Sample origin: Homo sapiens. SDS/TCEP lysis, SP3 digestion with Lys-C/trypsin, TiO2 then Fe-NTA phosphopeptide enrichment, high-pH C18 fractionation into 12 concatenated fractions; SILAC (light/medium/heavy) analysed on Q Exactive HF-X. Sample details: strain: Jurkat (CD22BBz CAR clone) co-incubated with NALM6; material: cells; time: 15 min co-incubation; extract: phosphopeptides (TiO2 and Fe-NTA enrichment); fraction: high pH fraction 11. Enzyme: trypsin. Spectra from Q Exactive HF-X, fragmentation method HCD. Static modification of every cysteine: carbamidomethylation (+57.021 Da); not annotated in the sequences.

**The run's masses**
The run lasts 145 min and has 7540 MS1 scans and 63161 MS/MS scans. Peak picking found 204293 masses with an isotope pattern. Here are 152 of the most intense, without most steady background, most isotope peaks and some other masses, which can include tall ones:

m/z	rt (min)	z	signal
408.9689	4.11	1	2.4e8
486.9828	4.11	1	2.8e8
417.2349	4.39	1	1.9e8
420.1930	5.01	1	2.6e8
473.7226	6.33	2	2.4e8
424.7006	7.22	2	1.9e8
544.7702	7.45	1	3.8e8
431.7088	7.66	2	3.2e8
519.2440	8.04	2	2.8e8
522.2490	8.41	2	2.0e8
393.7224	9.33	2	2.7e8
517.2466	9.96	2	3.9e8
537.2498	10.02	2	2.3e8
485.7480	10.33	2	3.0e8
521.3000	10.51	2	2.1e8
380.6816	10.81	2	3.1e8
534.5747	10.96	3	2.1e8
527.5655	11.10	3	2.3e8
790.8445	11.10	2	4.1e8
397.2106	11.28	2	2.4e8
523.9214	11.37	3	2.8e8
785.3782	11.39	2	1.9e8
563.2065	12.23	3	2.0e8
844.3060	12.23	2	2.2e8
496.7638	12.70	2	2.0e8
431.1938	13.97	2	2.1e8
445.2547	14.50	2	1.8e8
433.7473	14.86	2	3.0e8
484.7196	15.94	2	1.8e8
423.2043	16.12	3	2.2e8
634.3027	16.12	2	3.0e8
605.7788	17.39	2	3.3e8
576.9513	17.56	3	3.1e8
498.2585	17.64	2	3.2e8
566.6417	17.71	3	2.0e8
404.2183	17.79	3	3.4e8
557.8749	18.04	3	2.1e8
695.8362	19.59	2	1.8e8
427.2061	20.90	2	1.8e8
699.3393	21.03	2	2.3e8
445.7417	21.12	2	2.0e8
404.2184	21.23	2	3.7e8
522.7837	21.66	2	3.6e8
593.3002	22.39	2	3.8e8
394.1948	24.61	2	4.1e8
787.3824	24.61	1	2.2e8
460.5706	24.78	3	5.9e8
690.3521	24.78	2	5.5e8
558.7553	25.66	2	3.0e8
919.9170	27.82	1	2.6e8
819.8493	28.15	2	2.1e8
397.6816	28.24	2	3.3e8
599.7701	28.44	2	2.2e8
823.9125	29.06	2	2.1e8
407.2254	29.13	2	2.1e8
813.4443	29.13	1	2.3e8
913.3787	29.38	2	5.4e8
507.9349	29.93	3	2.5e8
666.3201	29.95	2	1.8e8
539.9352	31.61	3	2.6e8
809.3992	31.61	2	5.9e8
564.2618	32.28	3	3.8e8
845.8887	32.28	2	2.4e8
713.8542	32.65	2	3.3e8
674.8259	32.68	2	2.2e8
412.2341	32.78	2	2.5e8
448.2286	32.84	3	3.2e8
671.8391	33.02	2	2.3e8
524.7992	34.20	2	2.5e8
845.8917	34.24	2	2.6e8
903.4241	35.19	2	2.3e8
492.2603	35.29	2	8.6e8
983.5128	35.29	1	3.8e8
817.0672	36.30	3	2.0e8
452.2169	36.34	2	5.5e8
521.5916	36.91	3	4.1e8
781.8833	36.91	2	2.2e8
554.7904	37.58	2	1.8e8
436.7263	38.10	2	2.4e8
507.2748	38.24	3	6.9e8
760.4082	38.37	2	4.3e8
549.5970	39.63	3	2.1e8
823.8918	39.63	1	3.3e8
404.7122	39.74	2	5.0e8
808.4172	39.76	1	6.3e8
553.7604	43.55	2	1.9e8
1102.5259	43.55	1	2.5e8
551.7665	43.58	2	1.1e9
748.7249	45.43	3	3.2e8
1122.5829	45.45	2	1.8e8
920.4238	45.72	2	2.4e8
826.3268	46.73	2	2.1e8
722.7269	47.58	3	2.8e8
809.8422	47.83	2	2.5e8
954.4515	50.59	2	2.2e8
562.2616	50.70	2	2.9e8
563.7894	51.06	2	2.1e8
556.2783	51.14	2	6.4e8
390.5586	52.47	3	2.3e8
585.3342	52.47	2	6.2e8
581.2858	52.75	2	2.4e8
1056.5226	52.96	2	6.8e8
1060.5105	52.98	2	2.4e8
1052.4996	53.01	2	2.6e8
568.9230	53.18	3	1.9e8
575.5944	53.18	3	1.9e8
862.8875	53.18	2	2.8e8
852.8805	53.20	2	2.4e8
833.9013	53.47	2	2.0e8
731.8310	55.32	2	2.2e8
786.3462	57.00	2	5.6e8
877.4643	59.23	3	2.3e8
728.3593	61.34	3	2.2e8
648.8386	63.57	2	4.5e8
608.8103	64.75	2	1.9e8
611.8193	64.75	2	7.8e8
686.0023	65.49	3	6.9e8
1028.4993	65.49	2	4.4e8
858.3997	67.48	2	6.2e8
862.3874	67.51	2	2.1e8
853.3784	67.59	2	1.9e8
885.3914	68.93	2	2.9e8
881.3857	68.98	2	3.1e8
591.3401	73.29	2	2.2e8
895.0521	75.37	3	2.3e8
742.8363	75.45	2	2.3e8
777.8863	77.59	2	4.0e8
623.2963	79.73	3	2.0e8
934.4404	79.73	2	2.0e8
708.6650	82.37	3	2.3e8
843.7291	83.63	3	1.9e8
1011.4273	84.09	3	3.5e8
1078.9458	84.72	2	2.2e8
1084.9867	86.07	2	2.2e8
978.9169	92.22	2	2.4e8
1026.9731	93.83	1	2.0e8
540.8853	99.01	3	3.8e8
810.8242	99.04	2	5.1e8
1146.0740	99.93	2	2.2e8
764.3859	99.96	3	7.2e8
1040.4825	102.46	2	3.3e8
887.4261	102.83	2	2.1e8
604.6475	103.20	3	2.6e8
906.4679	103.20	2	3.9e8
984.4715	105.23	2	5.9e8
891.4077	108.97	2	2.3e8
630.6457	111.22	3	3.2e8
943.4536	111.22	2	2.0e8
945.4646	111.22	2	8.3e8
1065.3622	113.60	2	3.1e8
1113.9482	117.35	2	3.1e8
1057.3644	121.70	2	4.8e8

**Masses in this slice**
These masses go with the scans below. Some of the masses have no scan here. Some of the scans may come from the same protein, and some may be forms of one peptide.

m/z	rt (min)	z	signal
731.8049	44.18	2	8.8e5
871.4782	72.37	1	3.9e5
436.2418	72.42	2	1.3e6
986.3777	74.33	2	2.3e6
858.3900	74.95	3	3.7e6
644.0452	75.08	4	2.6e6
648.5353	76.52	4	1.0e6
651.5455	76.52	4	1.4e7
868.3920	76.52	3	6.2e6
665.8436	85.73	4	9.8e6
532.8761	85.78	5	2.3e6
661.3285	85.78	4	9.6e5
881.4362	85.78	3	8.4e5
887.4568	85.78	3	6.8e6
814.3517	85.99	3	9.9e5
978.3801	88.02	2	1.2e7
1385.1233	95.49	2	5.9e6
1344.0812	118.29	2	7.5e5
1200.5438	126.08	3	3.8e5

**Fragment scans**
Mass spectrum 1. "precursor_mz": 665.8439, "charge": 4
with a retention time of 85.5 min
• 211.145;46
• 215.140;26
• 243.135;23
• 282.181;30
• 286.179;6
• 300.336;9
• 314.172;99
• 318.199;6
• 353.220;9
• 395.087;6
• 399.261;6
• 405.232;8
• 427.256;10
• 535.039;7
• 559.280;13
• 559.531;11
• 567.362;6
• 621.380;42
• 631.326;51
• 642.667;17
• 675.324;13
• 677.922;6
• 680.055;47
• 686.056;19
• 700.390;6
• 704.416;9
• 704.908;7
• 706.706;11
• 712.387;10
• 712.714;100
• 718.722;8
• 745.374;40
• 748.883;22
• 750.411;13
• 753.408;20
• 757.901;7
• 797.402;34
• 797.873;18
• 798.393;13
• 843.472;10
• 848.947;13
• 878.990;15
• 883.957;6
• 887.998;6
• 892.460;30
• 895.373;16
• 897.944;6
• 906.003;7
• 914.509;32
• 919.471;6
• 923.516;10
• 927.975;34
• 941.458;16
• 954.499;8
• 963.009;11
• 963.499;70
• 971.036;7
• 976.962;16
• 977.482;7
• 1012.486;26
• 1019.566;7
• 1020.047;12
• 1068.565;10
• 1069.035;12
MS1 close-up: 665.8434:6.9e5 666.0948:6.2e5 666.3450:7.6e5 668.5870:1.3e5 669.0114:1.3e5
What it could be:
* ALELPLAASSIPR(+6.02)PR(+6.02)T(+79.97)PS(+79.97)PESHR(+6.02) (confidence 98%)
From: Microtubule-associated protein 1S (MAP1S, Q66K74)
What each peak is: y2 = 318.199; y3 = 405.232; y5 = 631.326; y7 = 895.373; y12++ = 797.873; y14++ = 897.944; y15++ = 941.458; y16++ = 976.962; y17++ = 1012.486; y17+++ = 675.324; y18++ = 1069.035; y19+++ = 745.374; b3 = 314.172; b4 = 427.256; y7-H3PO4 = 797.402; y12-H3PO4++ = 748.883; y14-H3PO4++ = 848.947; y15-H3PO4++ = 892.460; y16-H3PO4++ = 927.975; y17-H3PO4++ = 963.499; y18-H3PO4++ = 1020.047; y19-H3PO4++ = 1068.565; b17-NH3++ = 923.516; a3 = 286.179; a4 = 399.261; internal LP = 211.145; internal LE-CO = 215.140; internal LE = 243.135; internal PLA = 282.181; internal PLAA = 353.220

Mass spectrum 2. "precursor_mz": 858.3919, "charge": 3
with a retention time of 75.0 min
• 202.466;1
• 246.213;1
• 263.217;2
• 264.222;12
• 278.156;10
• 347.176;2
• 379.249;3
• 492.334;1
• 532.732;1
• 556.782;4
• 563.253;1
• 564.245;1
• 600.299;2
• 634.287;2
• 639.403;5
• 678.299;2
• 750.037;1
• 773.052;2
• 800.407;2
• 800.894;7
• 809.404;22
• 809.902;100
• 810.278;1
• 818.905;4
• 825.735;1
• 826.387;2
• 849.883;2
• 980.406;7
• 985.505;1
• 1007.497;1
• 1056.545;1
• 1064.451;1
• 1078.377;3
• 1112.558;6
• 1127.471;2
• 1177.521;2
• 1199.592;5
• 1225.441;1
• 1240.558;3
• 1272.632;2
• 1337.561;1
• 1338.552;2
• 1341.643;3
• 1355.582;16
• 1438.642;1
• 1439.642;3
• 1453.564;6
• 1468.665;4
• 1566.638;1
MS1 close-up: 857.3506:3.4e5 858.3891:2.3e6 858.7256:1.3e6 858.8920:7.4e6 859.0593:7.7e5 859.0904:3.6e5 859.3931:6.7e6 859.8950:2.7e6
What it could be:
* SAS(+79.97)PHDVDLCLVSPCEFEHR(+6.02)K(+4.03) (confidence 55%)
* S(+79.97)ASPHDVDLCLVSPCEFEHR(+6.02)K(+4.03) (confidence 35%)
The doubt is over which residue is modified.
From: Microtubule-associated protein 1S (MAP1S, Q66K74)
What each peak is, assuming the first: y8 = 1112.558; y8++ = 556.782; y9 = 1199.592; y9++ = 600.299; y16++ = 1007.497; y18+++ = 750.037; b10-H3PO4 = 1064.451; b10-H3PO4++ = 532.732; parent-H3PO4+++ = 825.735

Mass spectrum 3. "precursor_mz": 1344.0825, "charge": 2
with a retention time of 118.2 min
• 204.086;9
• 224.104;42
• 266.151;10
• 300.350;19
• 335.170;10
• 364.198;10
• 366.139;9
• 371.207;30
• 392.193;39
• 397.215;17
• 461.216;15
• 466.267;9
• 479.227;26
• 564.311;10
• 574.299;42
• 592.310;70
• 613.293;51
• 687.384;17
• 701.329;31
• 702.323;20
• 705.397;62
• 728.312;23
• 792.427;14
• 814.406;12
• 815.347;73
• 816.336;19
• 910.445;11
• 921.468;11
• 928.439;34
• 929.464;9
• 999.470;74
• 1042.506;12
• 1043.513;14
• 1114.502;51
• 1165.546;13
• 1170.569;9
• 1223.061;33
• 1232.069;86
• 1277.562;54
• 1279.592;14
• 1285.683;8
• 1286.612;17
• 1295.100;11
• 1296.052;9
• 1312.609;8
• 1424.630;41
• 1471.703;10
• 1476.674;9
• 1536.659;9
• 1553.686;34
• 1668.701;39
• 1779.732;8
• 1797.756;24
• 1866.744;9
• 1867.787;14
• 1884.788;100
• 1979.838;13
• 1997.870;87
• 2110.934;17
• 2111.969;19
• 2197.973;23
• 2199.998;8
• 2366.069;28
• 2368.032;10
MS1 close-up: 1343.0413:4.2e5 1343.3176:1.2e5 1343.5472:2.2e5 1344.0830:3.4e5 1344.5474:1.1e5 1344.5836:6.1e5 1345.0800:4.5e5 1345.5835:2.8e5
What it could be:
* GS(+79.97)PPASILSEDEFYDALSDSESER(+6.02) (confidence 90%)
From: Oxysterol-binding protein-related protein 1 (OSBPL1A, Q9BXW6)
What each peak is: y3 = 397.215; y5 = 613.293; y6 = 728.312; y7 = 815.347; y8 = 928.439; y9 = 999.470; y10 = 1114.502; y11 = 1277.562; y12 = 1424.630; y13 = 1553.686; y14 = 1668.701; y15 = 1797.756; y16 = 1884.788; y17 = 1997.870; y18 = 2110.934; y19 = 2197.973; y21 = 2366.069; y22++ = 1232.069; y13-NH3 = 1536.659; y15-H2O = 1779.732; y16-H2O = 1866.744; y17-H2O = 1979.838; y22-H2O++ = 1223.061; b3-H3PO4 = 224.104; b5-H3PO4 = 392.193; b6-H3PO4 = 479.227; b7-H3PO4 = 592.310; b8-H3PO4 = 705.397; b9-H3PO4 = 792.427; b10-H3PO4 = 921.468; b12-H3PO4 = 1165.546; b13-H3PO4 = 1312.609; parent-H3PO4++ = 1295.100; internal PPA = 266.151; internal PPASI = 466.267

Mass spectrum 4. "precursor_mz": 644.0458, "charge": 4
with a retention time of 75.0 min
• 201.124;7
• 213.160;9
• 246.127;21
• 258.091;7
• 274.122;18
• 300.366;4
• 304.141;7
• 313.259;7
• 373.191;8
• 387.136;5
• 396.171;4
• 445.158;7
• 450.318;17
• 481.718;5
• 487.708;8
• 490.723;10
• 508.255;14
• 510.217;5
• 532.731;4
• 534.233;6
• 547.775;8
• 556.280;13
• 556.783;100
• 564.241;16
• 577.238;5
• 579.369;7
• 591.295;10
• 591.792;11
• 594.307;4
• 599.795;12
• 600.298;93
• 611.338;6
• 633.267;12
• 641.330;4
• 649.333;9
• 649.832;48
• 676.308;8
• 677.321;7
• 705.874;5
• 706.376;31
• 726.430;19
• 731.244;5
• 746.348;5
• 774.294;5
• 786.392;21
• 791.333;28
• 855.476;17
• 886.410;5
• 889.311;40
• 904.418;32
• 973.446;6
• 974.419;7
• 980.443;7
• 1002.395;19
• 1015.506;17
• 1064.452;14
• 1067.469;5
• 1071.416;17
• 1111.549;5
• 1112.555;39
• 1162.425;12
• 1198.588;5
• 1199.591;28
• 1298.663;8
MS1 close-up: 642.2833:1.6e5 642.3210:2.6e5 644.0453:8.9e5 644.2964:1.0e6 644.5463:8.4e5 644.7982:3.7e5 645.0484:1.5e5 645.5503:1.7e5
What it could be:
* SAS(+79.97)PHDVDLCLVSPCEFEHR(+6.02)K(+4.03) (confidence 60%)
* S(+79.97)ASPHDVDLCLVSPCEFEHR(+6.02)K(+4.03) (confidence 35%)
The doubt is over which residue is modified.
From: Microtubule-associated protein 1S (MAP1S, Q66K74)
What each peak is, assuming the first: y2 = 313.259; y3 = 450.318; y4 = 579.369; y5 = 726.430; y6 = 855.476; y7 = 1015.506; y7++ = 508.255; y8 = 1112.555; y8++ = 556.783; y9 = 1199.591; y9++ = 600.298; y10 = 1298.663; y10++ = 649.832; y11++ = 706.376; y12++ = 786.392; b8 = 889.311; b8++ = 445.158; b9 = 1002.395; b10 = 1162.425; y8-H2O++ = 547.775; y9-H2O++ = 591.295; y9-NH3++ = 591.792; b6-H3PO4 = 577.238; b7-H3PO4 = 676.308; b8-H3PO4 = 791.333; b8-H3PO4++ = 396.171; b9-H3PO4 = 904.418; b10-H3PO4 = 1064.452; b10-H3PO4++ = 532.731; internal LV = 213.160; internal LC-CO = 246.127; internal PC = 258.091; internal LC = 274.122; internal CLV = 373.191; internal PCE = 387.136; internal PHDVD = 564.241

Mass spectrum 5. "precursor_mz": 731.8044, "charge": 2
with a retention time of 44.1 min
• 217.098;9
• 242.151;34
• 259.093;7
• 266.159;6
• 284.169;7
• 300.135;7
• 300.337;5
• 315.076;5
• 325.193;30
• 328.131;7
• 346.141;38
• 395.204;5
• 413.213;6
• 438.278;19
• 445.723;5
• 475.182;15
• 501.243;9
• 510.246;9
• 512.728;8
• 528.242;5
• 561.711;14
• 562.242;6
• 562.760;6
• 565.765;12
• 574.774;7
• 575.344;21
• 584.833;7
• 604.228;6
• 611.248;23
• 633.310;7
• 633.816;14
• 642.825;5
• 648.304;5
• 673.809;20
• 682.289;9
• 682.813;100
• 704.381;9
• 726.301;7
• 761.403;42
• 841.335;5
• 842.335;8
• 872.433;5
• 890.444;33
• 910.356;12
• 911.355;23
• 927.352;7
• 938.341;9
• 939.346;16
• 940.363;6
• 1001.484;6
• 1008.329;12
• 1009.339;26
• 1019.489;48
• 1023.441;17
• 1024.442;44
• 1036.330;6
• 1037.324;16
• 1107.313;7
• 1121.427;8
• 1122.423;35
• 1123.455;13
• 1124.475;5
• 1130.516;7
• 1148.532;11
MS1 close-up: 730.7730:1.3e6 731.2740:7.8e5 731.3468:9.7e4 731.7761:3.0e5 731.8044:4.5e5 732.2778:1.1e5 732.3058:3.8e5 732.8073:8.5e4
What it could be:
* S(+79.97)FEEEGEHLGSR(+6.02) (confidence 99%)
From: Oxysterol-binding protein-related protein 1 (OSBPL1A, Q9BXW6)
What each peak is: y3 = 325.193; y4 = 438.278; y6 = 704.381; y7 = 761.403; y8 = 890.444; y8++ = 445.723; y9 = 1019.489; y9++ = 510.246; y10 = 1148.532; y10++ = 574.774; y11++ = 648.304; b2 = 315.076; y8-H2O = 872.433; y9-H2O = 1001.484; y9-H2O++ = 501.243; y10-H2O = 1130.516; y10-H2O++ = 565.765; b2-H3PO4 = 217.098; b3-H3PO4 = 346.141; b4-H3PO4 = 475.182; b5-H3PO4 = 604.228; b8-H3PO4 = 927.352; parent-H3PO4++ = 682.813; internal EE = 259.093; internal HLGS = 395.204

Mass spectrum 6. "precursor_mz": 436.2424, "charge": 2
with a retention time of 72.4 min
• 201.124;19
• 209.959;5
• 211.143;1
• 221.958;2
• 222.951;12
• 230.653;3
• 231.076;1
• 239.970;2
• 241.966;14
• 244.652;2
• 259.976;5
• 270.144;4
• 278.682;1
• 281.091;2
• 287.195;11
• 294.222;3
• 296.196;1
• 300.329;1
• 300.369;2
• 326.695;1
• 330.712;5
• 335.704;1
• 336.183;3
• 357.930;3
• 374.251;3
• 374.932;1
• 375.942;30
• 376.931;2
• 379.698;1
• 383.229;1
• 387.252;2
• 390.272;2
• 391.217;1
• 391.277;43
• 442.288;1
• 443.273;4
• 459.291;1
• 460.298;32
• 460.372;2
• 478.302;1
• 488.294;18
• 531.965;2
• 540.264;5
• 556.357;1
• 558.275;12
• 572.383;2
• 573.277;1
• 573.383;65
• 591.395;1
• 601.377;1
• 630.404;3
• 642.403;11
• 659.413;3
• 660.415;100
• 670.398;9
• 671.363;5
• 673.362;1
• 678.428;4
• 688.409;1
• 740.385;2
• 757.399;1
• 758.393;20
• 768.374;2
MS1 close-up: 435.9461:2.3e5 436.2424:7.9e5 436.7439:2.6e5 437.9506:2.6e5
What it could be:
* LSLS(+79.97)PLR(+6.02) (confidence 99%)
From: Microtubule-associated protein 1S (MAP1S, Q66K74)
What each peak is: y2 = 294.222; y3 = 391.277; y4 = 558.275; y5 = 671.363; y5++ = 336.183; y6 = 758.393; y6++ = 379.698; b2 = 201.124; y3-NH3 = 374.251; y4-H3PO4 = 460.298; y4-H2O = 540.264; y4-H3PO4++ = 230.653; y5-H3PO4 = 573.383; y5-H3PO4++ = 287.195; y6-H3PO4 = 660.415; y6-H2O = 740.385; y6-H3PO4++ = 330.712; b3-H2O = 296.196; b4-H3PO4 = 383.229; parent-H3PO4++ = 387.252; internal PL = 211.143; internal LS(+79.97) = 281.091

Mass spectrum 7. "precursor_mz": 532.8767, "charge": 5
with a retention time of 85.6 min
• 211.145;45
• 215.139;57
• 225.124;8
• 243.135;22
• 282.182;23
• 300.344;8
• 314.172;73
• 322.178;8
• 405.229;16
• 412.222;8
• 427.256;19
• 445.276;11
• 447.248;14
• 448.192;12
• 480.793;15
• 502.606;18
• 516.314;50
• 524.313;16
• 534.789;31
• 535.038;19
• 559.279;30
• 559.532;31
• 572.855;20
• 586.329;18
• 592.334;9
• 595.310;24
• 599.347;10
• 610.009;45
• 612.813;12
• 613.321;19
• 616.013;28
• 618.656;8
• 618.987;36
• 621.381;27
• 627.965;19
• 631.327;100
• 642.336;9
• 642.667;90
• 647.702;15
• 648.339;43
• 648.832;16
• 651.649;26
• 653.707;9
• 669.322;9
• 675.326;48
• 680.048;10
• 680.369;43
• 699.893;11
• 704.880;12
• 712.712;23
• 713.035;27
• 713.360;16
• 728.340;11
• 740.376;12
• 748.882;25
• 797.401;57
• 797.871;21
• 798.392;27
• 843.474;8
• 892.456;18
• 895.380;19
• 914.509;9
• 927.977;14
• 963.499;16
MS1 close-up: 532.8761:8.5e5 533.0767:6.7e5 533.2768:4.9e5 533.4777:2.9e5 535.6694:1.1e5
The same neutral mass as scan 1, in a different charge state and at about the same time. Shared peaks include that scan's b3, b4, y3, y5, y7, y12++ and y17+++.
What it could be:
* ALELPLAASSIPR(+6.02)PR(+6.02)T(+79.97)PS(+79.97)PESHR(+6.02) (confidence 85%)
From: Microtubule-associated protein 1S (MAP1S, Q66K74)
What each peak is: y3 = 405.229; y5 = 631.327; y7 = 895.380; y7++ = 448.192; y12++ = 797.871; y15+++ = 627.965; y16+++ = 651.649; y17+++ = 675.326; b3 = 314.172; b4 = 427.256; b5 = 524.313; y5-H2O = 613.321; y7-H3PO4 = 797.401; y12-H3PO4++ = 748.882; y15-H3PO4++ = 892.456; y16-H3PO4++ = 927.977; y17-H3PO4++ = 963.499; internal PLA = 282.182

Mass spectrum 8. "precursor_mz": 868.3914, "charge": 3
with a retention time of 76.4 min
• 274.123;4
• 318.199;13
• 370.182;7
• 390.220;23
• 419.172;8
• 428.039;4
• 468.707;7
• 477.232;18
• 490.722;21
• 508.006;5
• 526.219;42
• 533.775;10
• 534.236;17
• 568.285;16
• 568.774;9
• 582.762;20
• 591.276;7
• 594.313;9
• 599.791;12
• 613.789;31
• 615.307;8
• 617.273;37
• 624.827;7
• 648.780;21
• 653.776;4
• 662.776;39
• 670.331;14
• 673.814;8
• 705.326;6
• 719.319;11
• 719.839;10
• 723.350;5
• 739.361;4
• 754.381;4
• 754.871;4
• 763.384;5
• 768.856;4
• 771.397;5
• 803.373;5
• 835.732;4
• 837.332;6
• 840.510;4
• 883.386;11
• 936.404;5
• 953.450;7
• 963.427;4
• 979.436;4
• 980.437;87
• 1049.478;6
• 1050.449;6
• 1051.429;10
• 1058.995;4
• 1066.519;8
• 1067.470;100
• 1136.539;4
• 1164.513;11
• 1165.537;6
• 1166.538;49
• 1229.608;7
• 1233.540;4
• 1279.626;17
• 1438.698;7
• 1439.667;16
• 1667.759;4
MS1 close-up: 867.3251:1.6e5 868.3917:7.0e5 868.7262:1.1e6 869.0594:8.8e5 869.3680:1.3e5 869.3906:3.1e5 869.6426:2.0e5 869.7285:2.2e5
What it could be:
* R(+6.02)SAS(+79.97)PHDVDLCLVSPCEFEHR(+6.02) (confidence 85%)
* R(+6.02)S(+79.97)ASPHDVDLCLVSPCEFEHR(+6.02) (confidence 15%)
The doubt is over which residue is modified.
From: Microtubule-associated protein 1S (MAP1S, Q66K74)
What each peak is, assuming the first: y2 = 318.199; y4 = 594.313; y5 = 723.350; y6 = 883.386; y7 = 980.437; y7++ = 490.722; y8 = 1067.470; y8++ = 534.236; y9 = 1166.538; y10 = 1279.626; y11 = 1439.667; y13 = 1667.759; b7 = 837.332; b7++ = 419.172; b8 = 936.404; b8++ = 468.707; b9 = 1051.429; b9++ = 526.219; b10 = 1164.513; b10++ = 582.762; b11++ = 662.776; b12++ = 719.319; b13++ = 768.856; y8-NH3 = 1050.449; y17-H2O++ = 1049.478; b4-H3PO4 = 390.220; b7-H3PO4 = 739.361; b7-H3PO4++ = 370.182; b9-H3PO4 = 953.450; b9-H3PO4++ = 477.232; b10-H3PO4++ = 533.775; b11-H3PO4++ = 613.789; b11-H2O++ = 653.776; b12-H3PO4++ = 670.331; b14-H3PO4++ = 763.384; b14-H2O++ = 803.373; parent-H3PO4+++ = 835.732; internal LC = 274.123

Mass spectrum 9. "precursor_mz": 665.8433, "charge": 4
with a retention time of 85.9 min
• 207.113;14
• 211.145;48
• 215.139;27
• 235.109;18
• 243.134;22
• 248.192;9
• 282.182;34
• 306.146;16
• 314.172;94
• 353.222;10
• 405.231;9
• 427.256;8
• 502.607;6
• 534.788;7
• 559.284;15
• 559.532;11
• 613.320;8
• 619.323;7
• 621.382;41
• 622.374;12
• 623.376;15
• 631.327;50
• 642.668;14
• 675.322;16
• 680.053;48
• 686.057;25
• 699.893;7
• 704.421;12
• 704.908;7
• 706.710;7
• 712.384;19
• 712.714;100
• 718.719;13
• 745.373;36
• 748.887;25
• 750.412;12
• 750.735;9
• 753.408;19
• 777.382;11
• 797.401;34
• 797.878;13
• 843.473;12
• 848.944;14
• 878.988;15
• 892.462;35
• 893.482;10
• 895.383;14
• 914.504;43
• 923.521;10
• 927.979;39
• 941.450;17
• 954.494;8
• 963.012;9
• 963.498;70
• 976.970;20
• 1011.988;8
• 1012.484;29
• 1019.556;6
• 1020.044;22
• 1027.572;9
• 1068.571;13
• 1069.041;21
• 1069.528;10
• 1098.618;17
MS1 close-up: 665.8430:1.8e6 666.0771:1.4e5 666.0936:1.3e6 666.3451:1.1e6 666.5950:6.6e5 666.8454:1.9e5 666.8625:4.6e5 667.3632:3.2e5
The same precursor as scan 1 and at about the same time. Recurring here: scan 1's y7, y12++, y15++, y16++, y17++, y17+++, y18++ and y19+++.
What it could be:
* ALELPLAASSIPR(+6.02)PR(+6.02)T(+79.97)PS(+79.97)PESHR(+6.02) (confidence 99%)
From: Microtubule-associated protein 1S (MAP1S, Q66K74)
What each peak is: y3 = 405.231; y5 = 631.327; y7 = 895.383; y12++ = 797.878; y15++ = 941.450; y16++ = 976.970; y17++ = 1012.484; y17+++ = 675.322; y18++ = 1069.041; y19+++ = 745.373; b3 = 314.172; b4 = 427.256; y5-H2O = 613.320; y7-H3PO4 = 797.401; y12-H3PO4++ = 748.887; y14-H3PO4++ = 848.944; y15-H3PO4++ = 892.462; y16-H3PO4++ = 927.979; y17-H3PO4++ = 963.498; y18-H3PO4++ = 1020.044; y19-H3PO4++ = 1068.571; internal LP = 211.145; internal LE-CO = 215.139; internal LE = 243.134; internal PLA = 282.182; internal PLAA = 353.222

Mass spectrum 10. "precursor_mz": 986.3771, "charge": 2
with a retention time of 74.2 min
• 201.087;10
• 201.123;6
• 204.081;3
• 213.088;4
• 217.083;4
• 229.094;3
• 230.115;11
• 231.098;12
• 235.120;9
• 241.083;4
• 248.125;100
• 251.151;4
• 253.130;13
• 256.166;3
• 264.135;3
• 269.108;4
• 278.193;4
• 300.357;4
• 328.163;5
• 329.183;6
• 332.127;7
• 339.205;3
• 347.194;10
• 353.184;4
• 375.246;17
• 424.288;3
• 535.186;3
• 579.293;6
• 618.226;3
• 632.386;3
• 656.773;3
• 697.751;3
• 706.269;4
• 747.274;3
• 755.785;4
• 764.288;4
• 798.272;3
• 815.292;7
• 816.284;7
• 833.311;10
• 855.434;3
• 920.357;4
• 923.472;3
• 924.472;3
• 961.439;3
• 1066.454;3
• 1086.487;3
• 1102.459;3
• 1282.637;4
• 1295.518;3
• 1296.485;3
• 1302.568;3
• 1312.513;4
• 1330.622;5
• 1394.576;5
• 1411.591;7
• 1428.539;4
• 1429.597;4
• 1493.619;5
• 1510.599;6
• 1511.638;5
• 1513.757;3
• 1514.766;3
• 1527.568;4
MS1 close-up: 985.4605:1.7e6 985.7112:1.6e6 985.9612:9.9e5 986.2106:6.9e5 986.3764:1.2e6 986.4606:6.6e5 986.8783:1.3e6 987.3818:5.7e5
What it could be:
* SENGM(+15.99)TGS(+79.97)ASS(+79.97)LNNVVTQ (confidence 40%)
* SENGM(+15.99)T(+79.97)GSASS(+79.97)LNNVVTQ (confidence 25%)
* SENGM(+15.99)TGSAS(+79.97)S(+79.97)LNNVVTQ (confidence 10%)
* SENGM(+15.99)TGS(+79.97)AS(+79.97)SLNNVVTQ (confidence 5%)
The doubt is over which residue is modified.
From: FSD1-like protein (FSD1L, Q9BXM9)
What each peak is, assuming the first: y2 = 248.125; y3 = 347.194; b2 = 217.083; b5 = 535.186; y2-H2O = 230.115; y2-NH3 = 231.098; y3-H2O = 329.183; b6-H2O = 618.226; b9-H3PO4 = 833.311; b10-H3PO4 = 920.357; b15-H3PO4 = 1527.568; internal VT = 201.123; internal NN = 229.094; internal NNV = 328.163

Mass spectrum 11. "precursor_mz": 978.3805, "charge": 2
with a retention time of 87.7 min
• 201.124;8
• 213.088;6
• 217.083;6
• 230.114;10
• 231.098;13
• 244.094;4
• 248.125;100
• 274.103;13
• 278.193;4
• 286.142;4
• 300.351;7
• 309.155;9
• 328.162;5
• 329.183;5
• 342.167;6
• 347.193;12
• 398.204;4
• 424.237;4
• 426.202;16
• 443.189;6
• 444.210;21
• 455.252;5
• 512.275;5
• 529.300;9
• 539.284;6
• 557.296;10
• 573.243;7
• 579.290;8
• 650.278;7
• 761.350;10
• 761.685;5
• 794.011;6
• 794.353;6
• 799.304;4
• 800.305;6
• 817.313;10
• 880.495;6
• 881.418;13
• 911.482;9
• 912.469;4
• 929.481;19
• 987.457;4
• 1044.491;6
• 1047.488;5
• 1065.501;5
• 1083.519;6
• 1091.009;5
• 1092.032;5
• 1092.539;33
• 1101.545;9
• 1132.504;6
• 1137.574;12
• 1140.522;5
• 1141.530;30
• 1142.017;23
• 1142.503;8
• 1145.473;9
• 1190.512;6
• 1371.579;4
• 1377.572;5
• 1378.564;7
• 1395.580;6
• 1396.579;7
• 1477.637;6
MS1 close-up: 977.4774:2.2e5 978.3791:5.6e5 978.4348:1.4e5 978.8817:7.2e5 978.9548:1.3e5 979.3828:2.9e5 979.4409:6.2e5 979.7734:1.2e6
What it could be:
* SENGMTGS(+79.97)ASS(+79.97)LNNVVTQ (confidence 15%)
* SENGMT(+79.97)GSASS(+79.97)LNNVVTQ (confidence 15%)
* SENGMTGSAS(+79.97)S(+79.97)LNNVVTQ (confidence 10%)
* SENGMTGS(+79.97)AS(+79.97)SLNNVVTQ (confidence 10%)
The doubt is over which residue is modified.
From: FSD1-like protein (FSD1L, Q9BXM9), if the peptide is right
What each peak is, assuming the first: y2 = 248.125; y3 = 347.193; b2 = 217.083; y2-H2O = 230.114; y2-NH3 = 231.098; y3-H2O = 329.183; b9-H3PO4 = 817.313; internal NNV = 328.162

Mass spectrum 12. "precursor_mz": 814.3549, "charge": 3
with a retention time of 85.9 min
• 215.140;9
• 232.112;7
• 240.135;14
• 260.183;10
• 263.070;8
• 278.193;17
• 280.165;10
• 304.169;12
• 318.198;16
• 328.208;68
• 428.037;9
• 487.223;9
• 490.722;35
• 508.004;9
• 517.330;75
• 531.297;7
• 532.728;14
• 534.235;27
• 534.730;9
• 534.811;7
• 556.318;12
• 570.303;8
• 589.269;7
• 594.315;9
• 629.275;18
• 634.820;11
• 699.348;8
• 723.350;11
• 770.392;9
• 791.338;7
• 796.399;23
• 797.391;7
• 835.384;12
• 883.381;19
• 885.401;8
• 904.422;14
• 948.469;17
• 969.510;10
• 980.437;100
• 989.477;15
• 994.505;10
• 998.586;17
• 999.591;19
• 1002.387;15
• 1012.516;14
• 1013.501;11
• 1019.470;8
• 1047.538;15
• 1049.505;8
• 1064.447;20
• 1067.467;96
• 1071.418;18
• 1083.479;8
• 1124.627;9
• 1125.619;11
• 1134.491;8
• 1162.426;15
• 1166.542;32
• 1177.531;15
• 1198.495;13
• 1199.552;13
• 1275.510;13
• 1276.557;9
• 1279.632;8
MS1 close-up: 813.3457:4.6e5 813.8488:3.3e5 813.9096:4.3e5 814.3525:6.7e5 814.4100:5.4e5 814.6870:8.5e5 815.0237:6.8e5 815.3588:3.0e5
Compared with scan 8, this peptide measures about 162.11 Da lighter. Recurring here: scan 8's y5, y6, y7, y7++, y8, y8++, y9 and y10. Shifted by that mass: that scan's b10 to 1002.387 (b9 here).
What it could be:
* SAS(+79.97)PHDVDLCLVSPCEFEHR(+6.02) (confidence 70%)
* S(+79.97)ASPHDVDLCLVSPCEFEHR(+6.02) (confidence 30%)
The doubt is over which residue is modified.
From: Microtubule-associated protein 1S (MAP1S, Q66K74)
What each peak is, assuming the first: y2 = 318.198; y4 = 594.315; y5 = 723.350; y6 = 883.381; y7 = 980.437; y7++ = 490.722; y8 = 1067.467; y8++ = 534.235; y9 = 1166.542; y10 = 1279.632; b9 = 1002.387; b10 = 1162.426; b11 = 1275.510; b8-H3PO4 = 791.338; b9-H3PO4 = 904.422; b10-H3PO4 = 1064.447; b10-H3PO4++ = 532.728; b11-H3PO4 = 1177.531; b11-H3PO4++ = 589.269

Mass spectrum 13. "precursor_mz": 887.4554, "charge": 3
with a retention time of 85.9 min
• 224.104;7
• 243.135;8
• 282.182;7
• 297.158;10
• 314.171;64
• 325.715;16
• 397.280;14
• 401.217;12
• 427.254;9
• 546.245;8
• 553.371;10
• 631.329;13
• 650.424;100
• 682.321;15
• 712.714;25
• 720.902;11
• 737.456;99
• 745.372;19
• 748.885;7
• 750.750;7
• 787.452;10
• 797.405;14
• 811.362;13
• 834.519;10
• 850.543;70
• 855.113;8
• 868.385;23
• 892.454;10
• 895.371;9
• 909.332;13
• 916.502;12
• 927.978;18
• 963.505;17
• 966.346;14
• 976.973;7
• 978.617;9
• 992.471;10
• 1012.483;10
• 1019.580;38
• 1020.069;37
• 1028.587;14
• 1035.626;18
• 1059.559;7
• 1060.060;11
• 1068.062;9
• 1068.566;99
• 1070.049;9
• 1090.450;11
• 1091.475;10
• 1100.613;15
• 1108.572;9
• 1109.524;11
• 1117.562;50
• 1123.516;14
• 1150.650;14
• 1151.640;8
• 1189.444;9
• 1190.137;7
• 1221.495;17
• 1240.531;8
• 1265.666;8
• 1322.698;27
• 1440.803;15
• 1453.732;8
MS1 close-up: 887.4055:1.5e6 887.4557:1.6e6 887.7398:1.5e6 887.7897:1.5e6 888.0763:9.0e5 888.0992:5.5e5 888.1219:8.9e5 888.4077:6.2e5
The same neutral mass as scan 9, in a different charge state and at about the same time. Recurring here: scan 9's b3, b4, y5, y7, y16++ and y17++.
What it could be:
* ALELPLAASSIPR(+6.02)PR(+6.02)T(+79.97)PS(+79.97)PESHR(+6.02) (confidence 85%)
From: Microtubule-associated protein 1S (MAP1S, Q66K74)
What each peak is: y5 = 631.329; y7 = 895.371; y16++ = 976.973; y17++ = 1012.483; y19++ = 1117.562; b3 = 314.171; b4 = 427.254; y7-H3PO4 = 797.405; y9-NH3 = 1221.495; y12-H3PO4++ = 748.885; y15-H3PO4++ = 892.454; y16-H3PO4++ = 927.978; y17-H3PO4++ = 963.505; y19-H3PO4++ = 1068.566; b16-H3PO4++ = 834.519; internal PLA = 282.182

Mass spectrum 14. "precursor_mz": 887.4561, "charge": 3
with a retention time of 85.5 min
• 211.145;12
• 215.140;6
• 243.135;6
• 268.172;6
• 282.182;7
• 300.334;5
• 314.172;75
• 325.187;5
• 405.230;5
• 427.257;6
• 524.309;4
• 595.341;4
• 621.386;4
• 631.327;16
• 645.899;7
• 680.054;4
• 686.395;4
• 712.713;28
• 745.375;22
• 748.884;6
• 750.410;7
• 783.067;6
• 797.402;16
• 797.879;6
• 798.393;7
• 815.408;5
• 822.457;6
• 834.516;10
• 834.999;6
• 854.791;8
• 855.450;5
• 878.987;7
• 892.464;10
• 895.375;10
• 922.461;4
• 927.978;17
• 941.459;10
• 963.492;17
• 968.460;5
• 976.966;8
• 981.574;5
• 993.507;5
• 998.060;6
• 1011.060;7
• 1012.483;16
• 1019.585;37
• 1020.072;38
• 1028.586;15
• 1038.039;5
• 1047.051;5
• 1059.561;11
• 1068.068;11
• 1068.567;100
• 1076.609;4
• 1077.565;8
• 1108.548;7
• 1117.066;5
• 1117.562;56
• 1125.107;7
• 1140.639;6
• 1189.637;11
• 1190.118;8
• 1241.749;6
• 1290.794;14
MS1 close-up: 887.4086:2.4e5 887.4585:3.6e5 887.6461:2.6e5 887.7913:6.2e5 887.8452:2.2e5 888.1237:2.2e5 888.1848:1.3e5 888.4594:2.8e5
Same neutral mass as scan 1, at another charge and at about the same time. Shared peaks include scan 1's b4, y3, y5, y7, y12++, y15++, y16++ and y17++.
What it could be:
* ALELPLAASSIPR(+6.02)PR(+6.02)T(+79.97)PS(+79.97)PESHR(+6.02) (confidence 98%)
From: Microtubule-associated protein 1S (MAP1S, Q66K74)
What each peak is: y3 = 405.230; y5 = 631.327; y7 = 895.375; y12++ = 797.879; y15++ = 941.459; y16++ = 976.966; y17++ = 1012.483; y19++ = 1117.562; y20+++ = 783.067; b3 = 314.172; b4 = 427.257; b5 = 524.309; y7-H3PO4 = 797.402; y12-H3PO4++ = 748.884; y15-H3PO4++ = 892.464; y16-H3PO4++ = 927.978; y16-NH3++ = 968.460; y17-H3PO4++ = 963.492; y19-H3PO4++ = 1068.567; y19-H2O++ = 1108.548; y20-H3PO4++ = 1125.107; y21-H3PO4++ = 1189.637; b16-H3PO4++ = 834.516; parent-H3PO4+++ = 854.791; internal LP = 211.145; internal LE-CO = 215.140; internal LE = 243.135; internal PLA = 282.182

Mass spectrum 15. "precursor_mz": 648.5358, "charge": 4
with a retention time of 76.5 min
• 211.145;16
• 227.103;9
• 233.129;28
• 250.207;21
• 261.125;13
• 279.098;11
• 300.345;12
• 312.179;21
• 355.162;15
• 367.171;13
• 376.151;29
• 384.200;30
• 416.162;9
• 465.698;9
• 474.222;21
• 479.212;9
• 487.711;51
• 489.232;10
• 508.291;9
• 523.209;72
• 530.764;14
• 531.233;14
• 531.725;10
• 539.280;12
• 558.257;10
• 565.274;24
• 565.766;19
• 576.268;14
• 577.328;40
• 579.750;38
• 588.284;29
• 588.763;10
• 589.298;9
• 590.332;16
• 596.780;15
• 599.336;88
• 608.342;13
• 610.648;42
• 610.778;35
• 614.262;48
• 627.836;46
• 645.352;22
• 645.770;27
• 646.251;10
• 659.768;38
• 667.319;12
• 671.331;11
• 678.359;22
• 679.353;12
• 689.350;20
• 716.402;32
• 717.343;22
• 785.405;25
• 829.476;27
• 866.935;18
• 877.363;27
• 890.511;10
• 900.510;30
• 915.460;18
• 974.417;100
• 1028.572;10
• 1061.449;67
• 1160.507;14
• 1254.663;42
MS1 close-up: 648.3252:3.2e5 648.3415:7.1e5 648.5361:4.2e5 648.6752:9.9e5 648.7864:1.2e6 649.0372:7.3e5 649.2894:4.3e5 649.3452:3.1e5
What it could be:
* RSAS(+79.97)PHDVDLCLVSPCEFEHR (confidence 80%)
* RS(+79.97)ASPHDVDLCLVSPCEFEHR (confidence 15%)
The doubt is over which residue is modified.
From: Microtubule-associated protein 1S (MAP1S, Q66K74)
What each peak is, assuming the first: y2 = 312.179; y4 = 588.284; y6 = 877.363; y7 = 974.417; y7++ = 487.711; y8 = 1061.449; y8++ = 531.233; y9 = 1160.507; b7++ = 416.162; b8++ = 465.698; b9++ = 523.209; b10++ = 579.750; b11++ = 659.768; b4-H3PO4 = 384.200; b7-H3PO4++ = 367.171; b9-H3PO4++ = 474.222; b10-H3PO4++ = 530.764; b11-H3PO4++ = 610.778; b12-H3PO4++ = 667.319

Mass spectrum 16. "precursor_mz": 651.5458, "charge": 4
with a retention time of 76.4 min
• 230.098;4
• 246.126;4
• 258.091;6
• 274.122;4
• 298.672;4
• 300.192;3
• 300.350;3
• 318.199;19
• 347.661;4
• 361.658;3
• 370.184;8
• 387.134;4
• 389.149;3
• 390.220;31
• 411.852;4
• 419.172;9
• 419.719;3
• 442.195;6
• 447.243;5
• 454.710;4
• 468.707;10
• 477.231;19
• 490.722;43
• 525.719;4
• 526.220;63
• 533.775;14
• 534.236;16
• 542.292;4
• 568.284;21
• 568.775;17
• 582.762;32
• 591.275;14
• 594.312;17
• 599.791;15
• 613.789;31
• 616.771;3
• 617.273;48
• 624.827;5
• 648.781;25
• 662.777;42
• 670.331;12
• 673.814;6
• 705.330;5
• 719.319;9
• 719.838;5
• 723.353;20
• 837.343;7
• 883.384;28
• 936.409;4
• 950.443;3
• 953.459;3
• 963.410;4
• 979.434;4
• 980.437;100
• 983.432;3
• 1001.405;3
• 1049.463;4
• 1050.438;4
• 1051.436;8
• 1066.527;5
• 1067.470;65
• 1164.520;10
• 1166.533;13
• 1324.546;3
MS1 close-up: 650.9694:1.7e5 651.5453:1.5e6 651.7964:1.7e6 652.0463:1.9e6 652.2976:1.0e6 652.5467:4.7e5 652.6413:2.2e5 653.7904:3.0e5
The same neutral mass as scan 8, in a different charge state and at about the same time. The peaks in common include scan 8's y4, y5, y6, y7, y7++, y8, y8++ and y9.
What it could be:
* R(+6.02)SAS(+79.97)PHDVDLCLVSPCEFEHR(+6.02) (confidence 85%)
* R(+6.02)S(+79.97)ASPHDVDLCLVSPCEFEHR(+6.02) (confidence 15%)
The doubt is over which residue is modified.
From: Microtubule-associated protein 1S (MAP1S, Q66K74)
What each peak is, assuming the first: y2 = 318.199; y3 = 447.243; y4 = 594.312; y5 = 723.353; y6 = 883.384; y6++ = 442.195; y7 = 980.437; y7++ = 490.722; y8 = 1067.470; y8++ = 534.236; y9 = 1166.533; b6++ = 361.658; b7 = 837.343; b7++ = 419.172; b8 = 936.409; b8++ = 468.707; b9 = 1051.436; b9++ = 526.220; b10 = 1164.520; b10++ = 582.762; b11 = 1324.546; b11++ = 662.777; b12++ = 719.319; y7-NH3 = 963.410; y8-H2O = 1049.463; y8-NH3 = 1050.438; y8-NH3++ = 525.719; b4-H3PO4 = 390.220; b7-H3PO4++ = 370.184; b8-H3PO4++ = 419.719; b9-H3PO4 = 953.459; b9-H3PO4++ = 477.231; b10-H3PO4++ = 533.775; b11-H3PO4++ = 613.789; b12-H3PO4++ = 670.331; internal PC-CO = 230.098; internal LC-CO = 246.126; internal PC = 258.091; internal LC = 274.122; internal LVS = 300.192; internal PCE = 387.134; internal DLC = 389.149

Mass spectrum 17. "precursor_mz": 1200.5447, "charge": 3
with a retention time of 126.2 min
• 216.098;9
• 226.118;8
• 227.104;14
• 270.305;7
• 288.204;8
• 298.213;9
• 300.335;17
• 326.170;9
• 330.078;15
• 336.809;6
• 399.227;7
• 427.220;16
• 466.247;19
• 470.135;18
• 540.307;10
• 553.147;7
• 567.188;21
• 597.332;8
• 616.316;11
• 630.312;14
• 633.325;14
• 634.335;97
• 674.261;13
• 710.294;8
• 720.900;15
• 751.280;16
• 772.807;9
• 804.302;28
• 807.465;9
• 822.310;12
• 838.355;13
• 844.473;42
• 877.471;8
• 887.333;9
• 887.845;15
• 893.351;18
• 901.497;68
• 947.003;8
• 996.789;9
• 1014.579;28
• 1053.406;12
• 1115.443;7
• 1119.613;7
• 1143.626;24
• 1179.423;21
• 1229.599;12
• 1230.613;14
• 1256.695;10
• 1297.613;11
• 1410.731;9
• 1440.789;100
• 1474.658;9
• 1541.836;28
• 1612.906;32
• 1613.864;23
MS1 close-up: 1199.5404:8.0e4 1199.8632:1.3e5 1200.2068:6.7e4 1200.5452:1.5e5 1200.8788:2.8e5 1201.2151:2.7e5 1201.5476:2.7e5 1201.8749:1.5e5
What it could be:
* CGEAS(+79.97)PPSAACGS(+79.97)PASQLVATPSLELGPIPAGEEK(+4.03) (confidence 55%)
* CGEAS(+79.97)PPSAACGSPAS(+79.97)QLVATPSLELGPIPAGEEK(+4.03) (confidence 10%)
* CGEAS(+79.97)PPS(+79.97)AACGSPASQLVATPSLELGPIPAGEEK(+4.03) (confidence 10%)
The doubt is over which residue is modified.
From: Microtubule-associated protein 1S (MAP1S, Q66K74), if the peptide is right
What each peak is, assuming the first: y4 = 466.247; y6 = 634.335; y8 = 844.473; y9 = 901.497; y10 = 1014.579; y11 = 1143.626; y12 = 1256.695; y14 = 1440.789; y14++ = 720.900; y15 = 1541.836; y6-H2O = 616.316; y29-H3PO4++ = 1410.731; internal SQ = 216.098; internal PAG = 226.118; internal TPSL = 399.227; internal PSLE = 427.220; internal PSLEL = 540.307

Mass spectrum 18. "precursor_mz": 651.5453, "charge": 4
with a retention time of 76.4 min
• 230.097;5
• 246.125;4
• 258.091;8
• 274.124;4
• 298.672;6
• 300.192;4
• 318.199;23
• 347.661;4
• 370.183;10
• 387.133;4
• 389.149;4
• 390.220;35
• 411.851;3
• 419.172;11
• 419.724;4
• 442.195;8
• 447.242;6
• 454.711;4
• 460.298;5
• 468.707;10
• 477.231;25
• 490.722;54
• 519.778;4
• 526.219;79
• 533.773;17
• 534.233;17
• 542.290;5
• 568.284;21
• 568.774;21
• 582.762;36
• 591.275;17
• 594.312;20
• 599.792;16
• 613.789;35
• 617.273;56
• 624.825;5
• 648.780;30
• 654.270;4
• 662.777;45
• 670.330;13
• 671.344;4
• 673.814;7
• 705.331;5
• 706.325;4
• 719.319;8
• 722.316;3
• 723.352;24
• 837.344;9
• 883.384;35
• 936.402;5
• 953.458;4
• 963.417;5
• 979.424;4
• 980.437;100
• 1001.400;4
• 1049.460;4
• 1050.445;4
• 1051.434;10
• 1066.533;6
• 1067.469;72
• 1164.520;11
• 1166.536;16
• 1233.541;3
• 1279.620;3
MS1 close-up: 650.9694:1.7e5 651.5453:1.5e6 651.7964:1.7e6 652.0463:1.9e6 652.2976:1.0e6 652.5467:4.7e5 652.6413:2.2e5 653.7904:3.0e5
The same neutral mass as scan 8, at another charge and at about the same time. Recurring here: that scan's y5, y6, y7, y7++, y8, y8++, y9 and y10.
What it could be:
* R(+6.02)SAS(+79.97)PHDVDLCLVSPCEFEHR(+6.02) (confidence 85%)
* R(+6.02)S(+79.97)ASPHDVDLCLVSPCEFEHR(+6.02) (confidence 15%)
The doubt is over which residue is modified.
From: Microtubule-associated protein 1S (MAP1S, Q66K74)
What each peak is, assuming the first: y2 = 318.199; y3 = 447.242; y4 = 594.312; y5 = 723.352; y6 = 883.384; y6++ = 442.195; y7 = 980.437; y7++ = 490.722; y8 = 1067.469; y8++ = 534.233; y9 = 1166.536; y10 = 1279.620; b6 = 722.316; b7 = 837.344; b7++ = 419.172; b8 = 936.402; b8++ = 468.707; b9 = 1051.434; b9++ = 526.219; b10 = 1164.520; b10++ = 582.762; b11++ = 662.777; b12++ = 719.319; y5-NH3 = 706.325; y7-NH3 = 963.417; y8-H2O = 1049.460; y8-NH3 = 1050.445; b4-H3PO4 = 390.220; b7-H3PO4++ = 370.183; b9-H3PO4 = 953.458; b9-H3PO4++ = 477.231; b10-H3PO4 = 1066.533; b10-H3PO4++ = 533.773; b11-H3PO4++ = 613.789; b11-NH3++ = 654.270; b12-H3PO4++ = 670.330; internal PC-CO = 230.097; internal LC-CO = 246.125; internal PC = 258.091; internal LC = 274.124; internal LVS = 300.192; internal PCE = 387.133; internal DLC = 389.149

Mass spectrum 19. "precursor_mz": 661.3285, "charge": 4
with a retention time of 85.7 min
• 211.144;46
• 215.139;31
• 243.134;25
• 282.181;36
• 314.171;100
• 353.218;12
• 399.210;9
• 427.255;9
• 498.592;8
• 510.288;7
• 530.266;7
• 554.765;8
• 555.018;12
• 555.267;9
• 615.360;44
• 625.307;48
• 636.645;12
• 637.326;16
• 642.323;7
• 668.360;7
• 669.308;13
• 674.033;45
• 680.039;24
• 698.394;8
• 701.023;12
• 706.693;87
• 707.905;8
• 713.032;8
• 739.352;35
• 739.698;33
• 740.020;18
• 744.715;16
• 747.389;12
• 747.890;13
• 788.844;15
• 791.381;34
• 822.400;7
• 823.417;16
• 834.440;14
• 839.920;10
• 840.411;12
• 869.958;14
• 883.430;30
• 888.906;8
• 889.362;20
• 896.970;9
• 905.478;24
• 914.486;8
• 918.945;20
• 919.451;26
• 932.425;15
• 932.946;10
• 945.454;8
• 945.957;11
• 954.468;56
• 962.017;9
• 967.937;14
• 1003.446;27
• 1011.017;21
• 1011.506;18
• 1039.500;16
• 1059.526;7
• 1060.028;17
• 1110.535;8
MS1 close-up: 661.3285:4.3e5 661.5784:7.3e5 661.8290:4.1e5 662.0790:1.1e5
Compared with scan 9, the neutral mass is about 18.06 Da lighter. Shared peaks include scan 9's b3 and b4. Shifted by that mass, divided by the ion's charge: scan 9's y12++ to 788.844, y15++ to 932.425, y16++ to 967.937, y17++ to 1003.446, y17+++ to 669.308.
What it could be:
* ALELPLAASSIPRPRT(+79.97)PS(+79.97)PESHR (confidence 95%)
From: Microtubule-associated protein 1S (MAP1S, Q66K74)
What each peak is: y3 = 399.210; y5 = 625.307; y7 = 889.362; y12++ = 788.844; y14++ = 888.906; y15++ = 932.425; y16++ = 967.937; y17++ = 1003.446; y17+++ = 669.308; y19+++ = 739.352; b3 = 314.171; b4 = 427.255; y7-H3PO4 = 791.381; y14-H3PO4++ = 839.920; y15-H3PO4++ = 883.430; y16-H3PO4++ = 918.945; y17-H3PO4++ = 954.468; y18-H3PO4++ = 1011.017; y19-H3PO4++ = 1059.526; internal PLA = 282.181; internal PLAA = 353.218; y16-H3PO4++ isotope = 919.451; y19-H3PO4++ isotope = 1060.028

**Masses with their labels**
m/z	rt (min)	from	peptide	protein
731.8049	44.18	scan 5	S(+79.97)FEEEGEHLGSR(+6.02)	OSBPL1A
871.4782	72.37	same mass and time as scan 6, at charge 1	LSLS(+79.97)PLR(+6.02)	MAP1S
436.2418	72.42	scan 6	LSLS(+79.97)PLR(+6.02)	MAP1S
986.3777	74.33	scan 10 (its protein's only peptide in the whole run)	SENGM(+15.99)TGS(+79.97)ASS(+79.97)LNNVVTQ (site uncertain)	FSD1L (rests on one peptide)
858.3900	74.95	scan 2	SAS(+79.97)PHDVDLCLVSPCEFEHR(+6.02)K(+4.03) (site uncertain)	MAP1S
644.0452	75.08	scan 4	SAS(+79.97)PHDVDLCLVSPCEFEHR(+6.02)K(+4.03) (site uncertain)	MAP1S
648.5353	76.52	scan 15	RSAS(+79.97)PHDVDLCLVSPCEFEHR (site uncertain)	MAP1S
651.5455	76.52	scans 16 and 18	R(+6.02)SAS(+79.97)PHDVDLCLVSPCEFEHR(+6.02) (site uncertain)	MAP1S
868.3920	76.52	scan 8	R(+6.02)SAS(+79.97)PHDVDLCLVSPCEFEHR(+6.02) (site uncertain)	MAP1S
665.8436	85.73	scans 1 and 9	ALELPLAASSIPR(+6.02)PR(+6.02)T(+79.97)PS(+79.97)PESHR(+6.02)	MAP1S
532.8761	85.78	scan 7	ALELPLAASSIPR(+6.02)PR(+6.02)T(+79.97)PS(+79.97)PESHR(+6.02)	MAP1S
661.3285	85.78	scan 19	ALELPLAASSIPRPRT(+79.97)PS(+79.97)PESHR	MAP1S
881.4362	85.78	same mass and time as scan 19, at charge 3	ALELPLAASSIPRPRT(+79.97)PS(+79.97)PESHR	MAP1S
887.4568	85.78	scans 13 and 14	ALELPLAASSIPR(+6.02)PR(+6.02)T(+79.97)PS(+79.97)PESHR(+6.02)	MAP1S
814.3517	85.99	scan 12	SAS(+79.97)PHDVDLCLVSPCEFEHR(+6.02) (site uncertain)	MAP1S
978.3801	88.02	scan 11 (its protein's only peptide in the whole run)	SENGMTGS(+79.97)ASS(+79.97)LNNVVTQ (only a guess)	FSD1L, if the peptide is right (rests on one peptide)
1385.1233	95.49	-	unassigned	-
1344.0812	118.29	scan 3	GS(+79.97)PPASILSEDEFYDALSDSESER(+6.02)	OSBPL1A
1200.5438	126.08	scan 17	CGEAS(+79.97)PPSAACGS(+79.97)PASQLVATPSLELGPIPAGEEK(+4.03) (uncertain)	MAP1S, if the peptide is right

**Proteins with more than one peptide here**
- Scans 1, 2, 4, 6, 7, 8, 9, 12, 13, 14, 15, 16, 18 and 19: 5 peptides of Microtubule-associated protein 1S (MAP1S, Q66K74). These scans cover residues 623-645, 654-660 and 728-749 of its 1059 residues. Scan 17 may belong here too.
- Scans 3 and 5: 2 peptides of Oxysterol-binding protein-related protein 1 (OSBPL1A, Q9BXW6). These scans cover residues 464-487 and 499-510 of its 950 residues.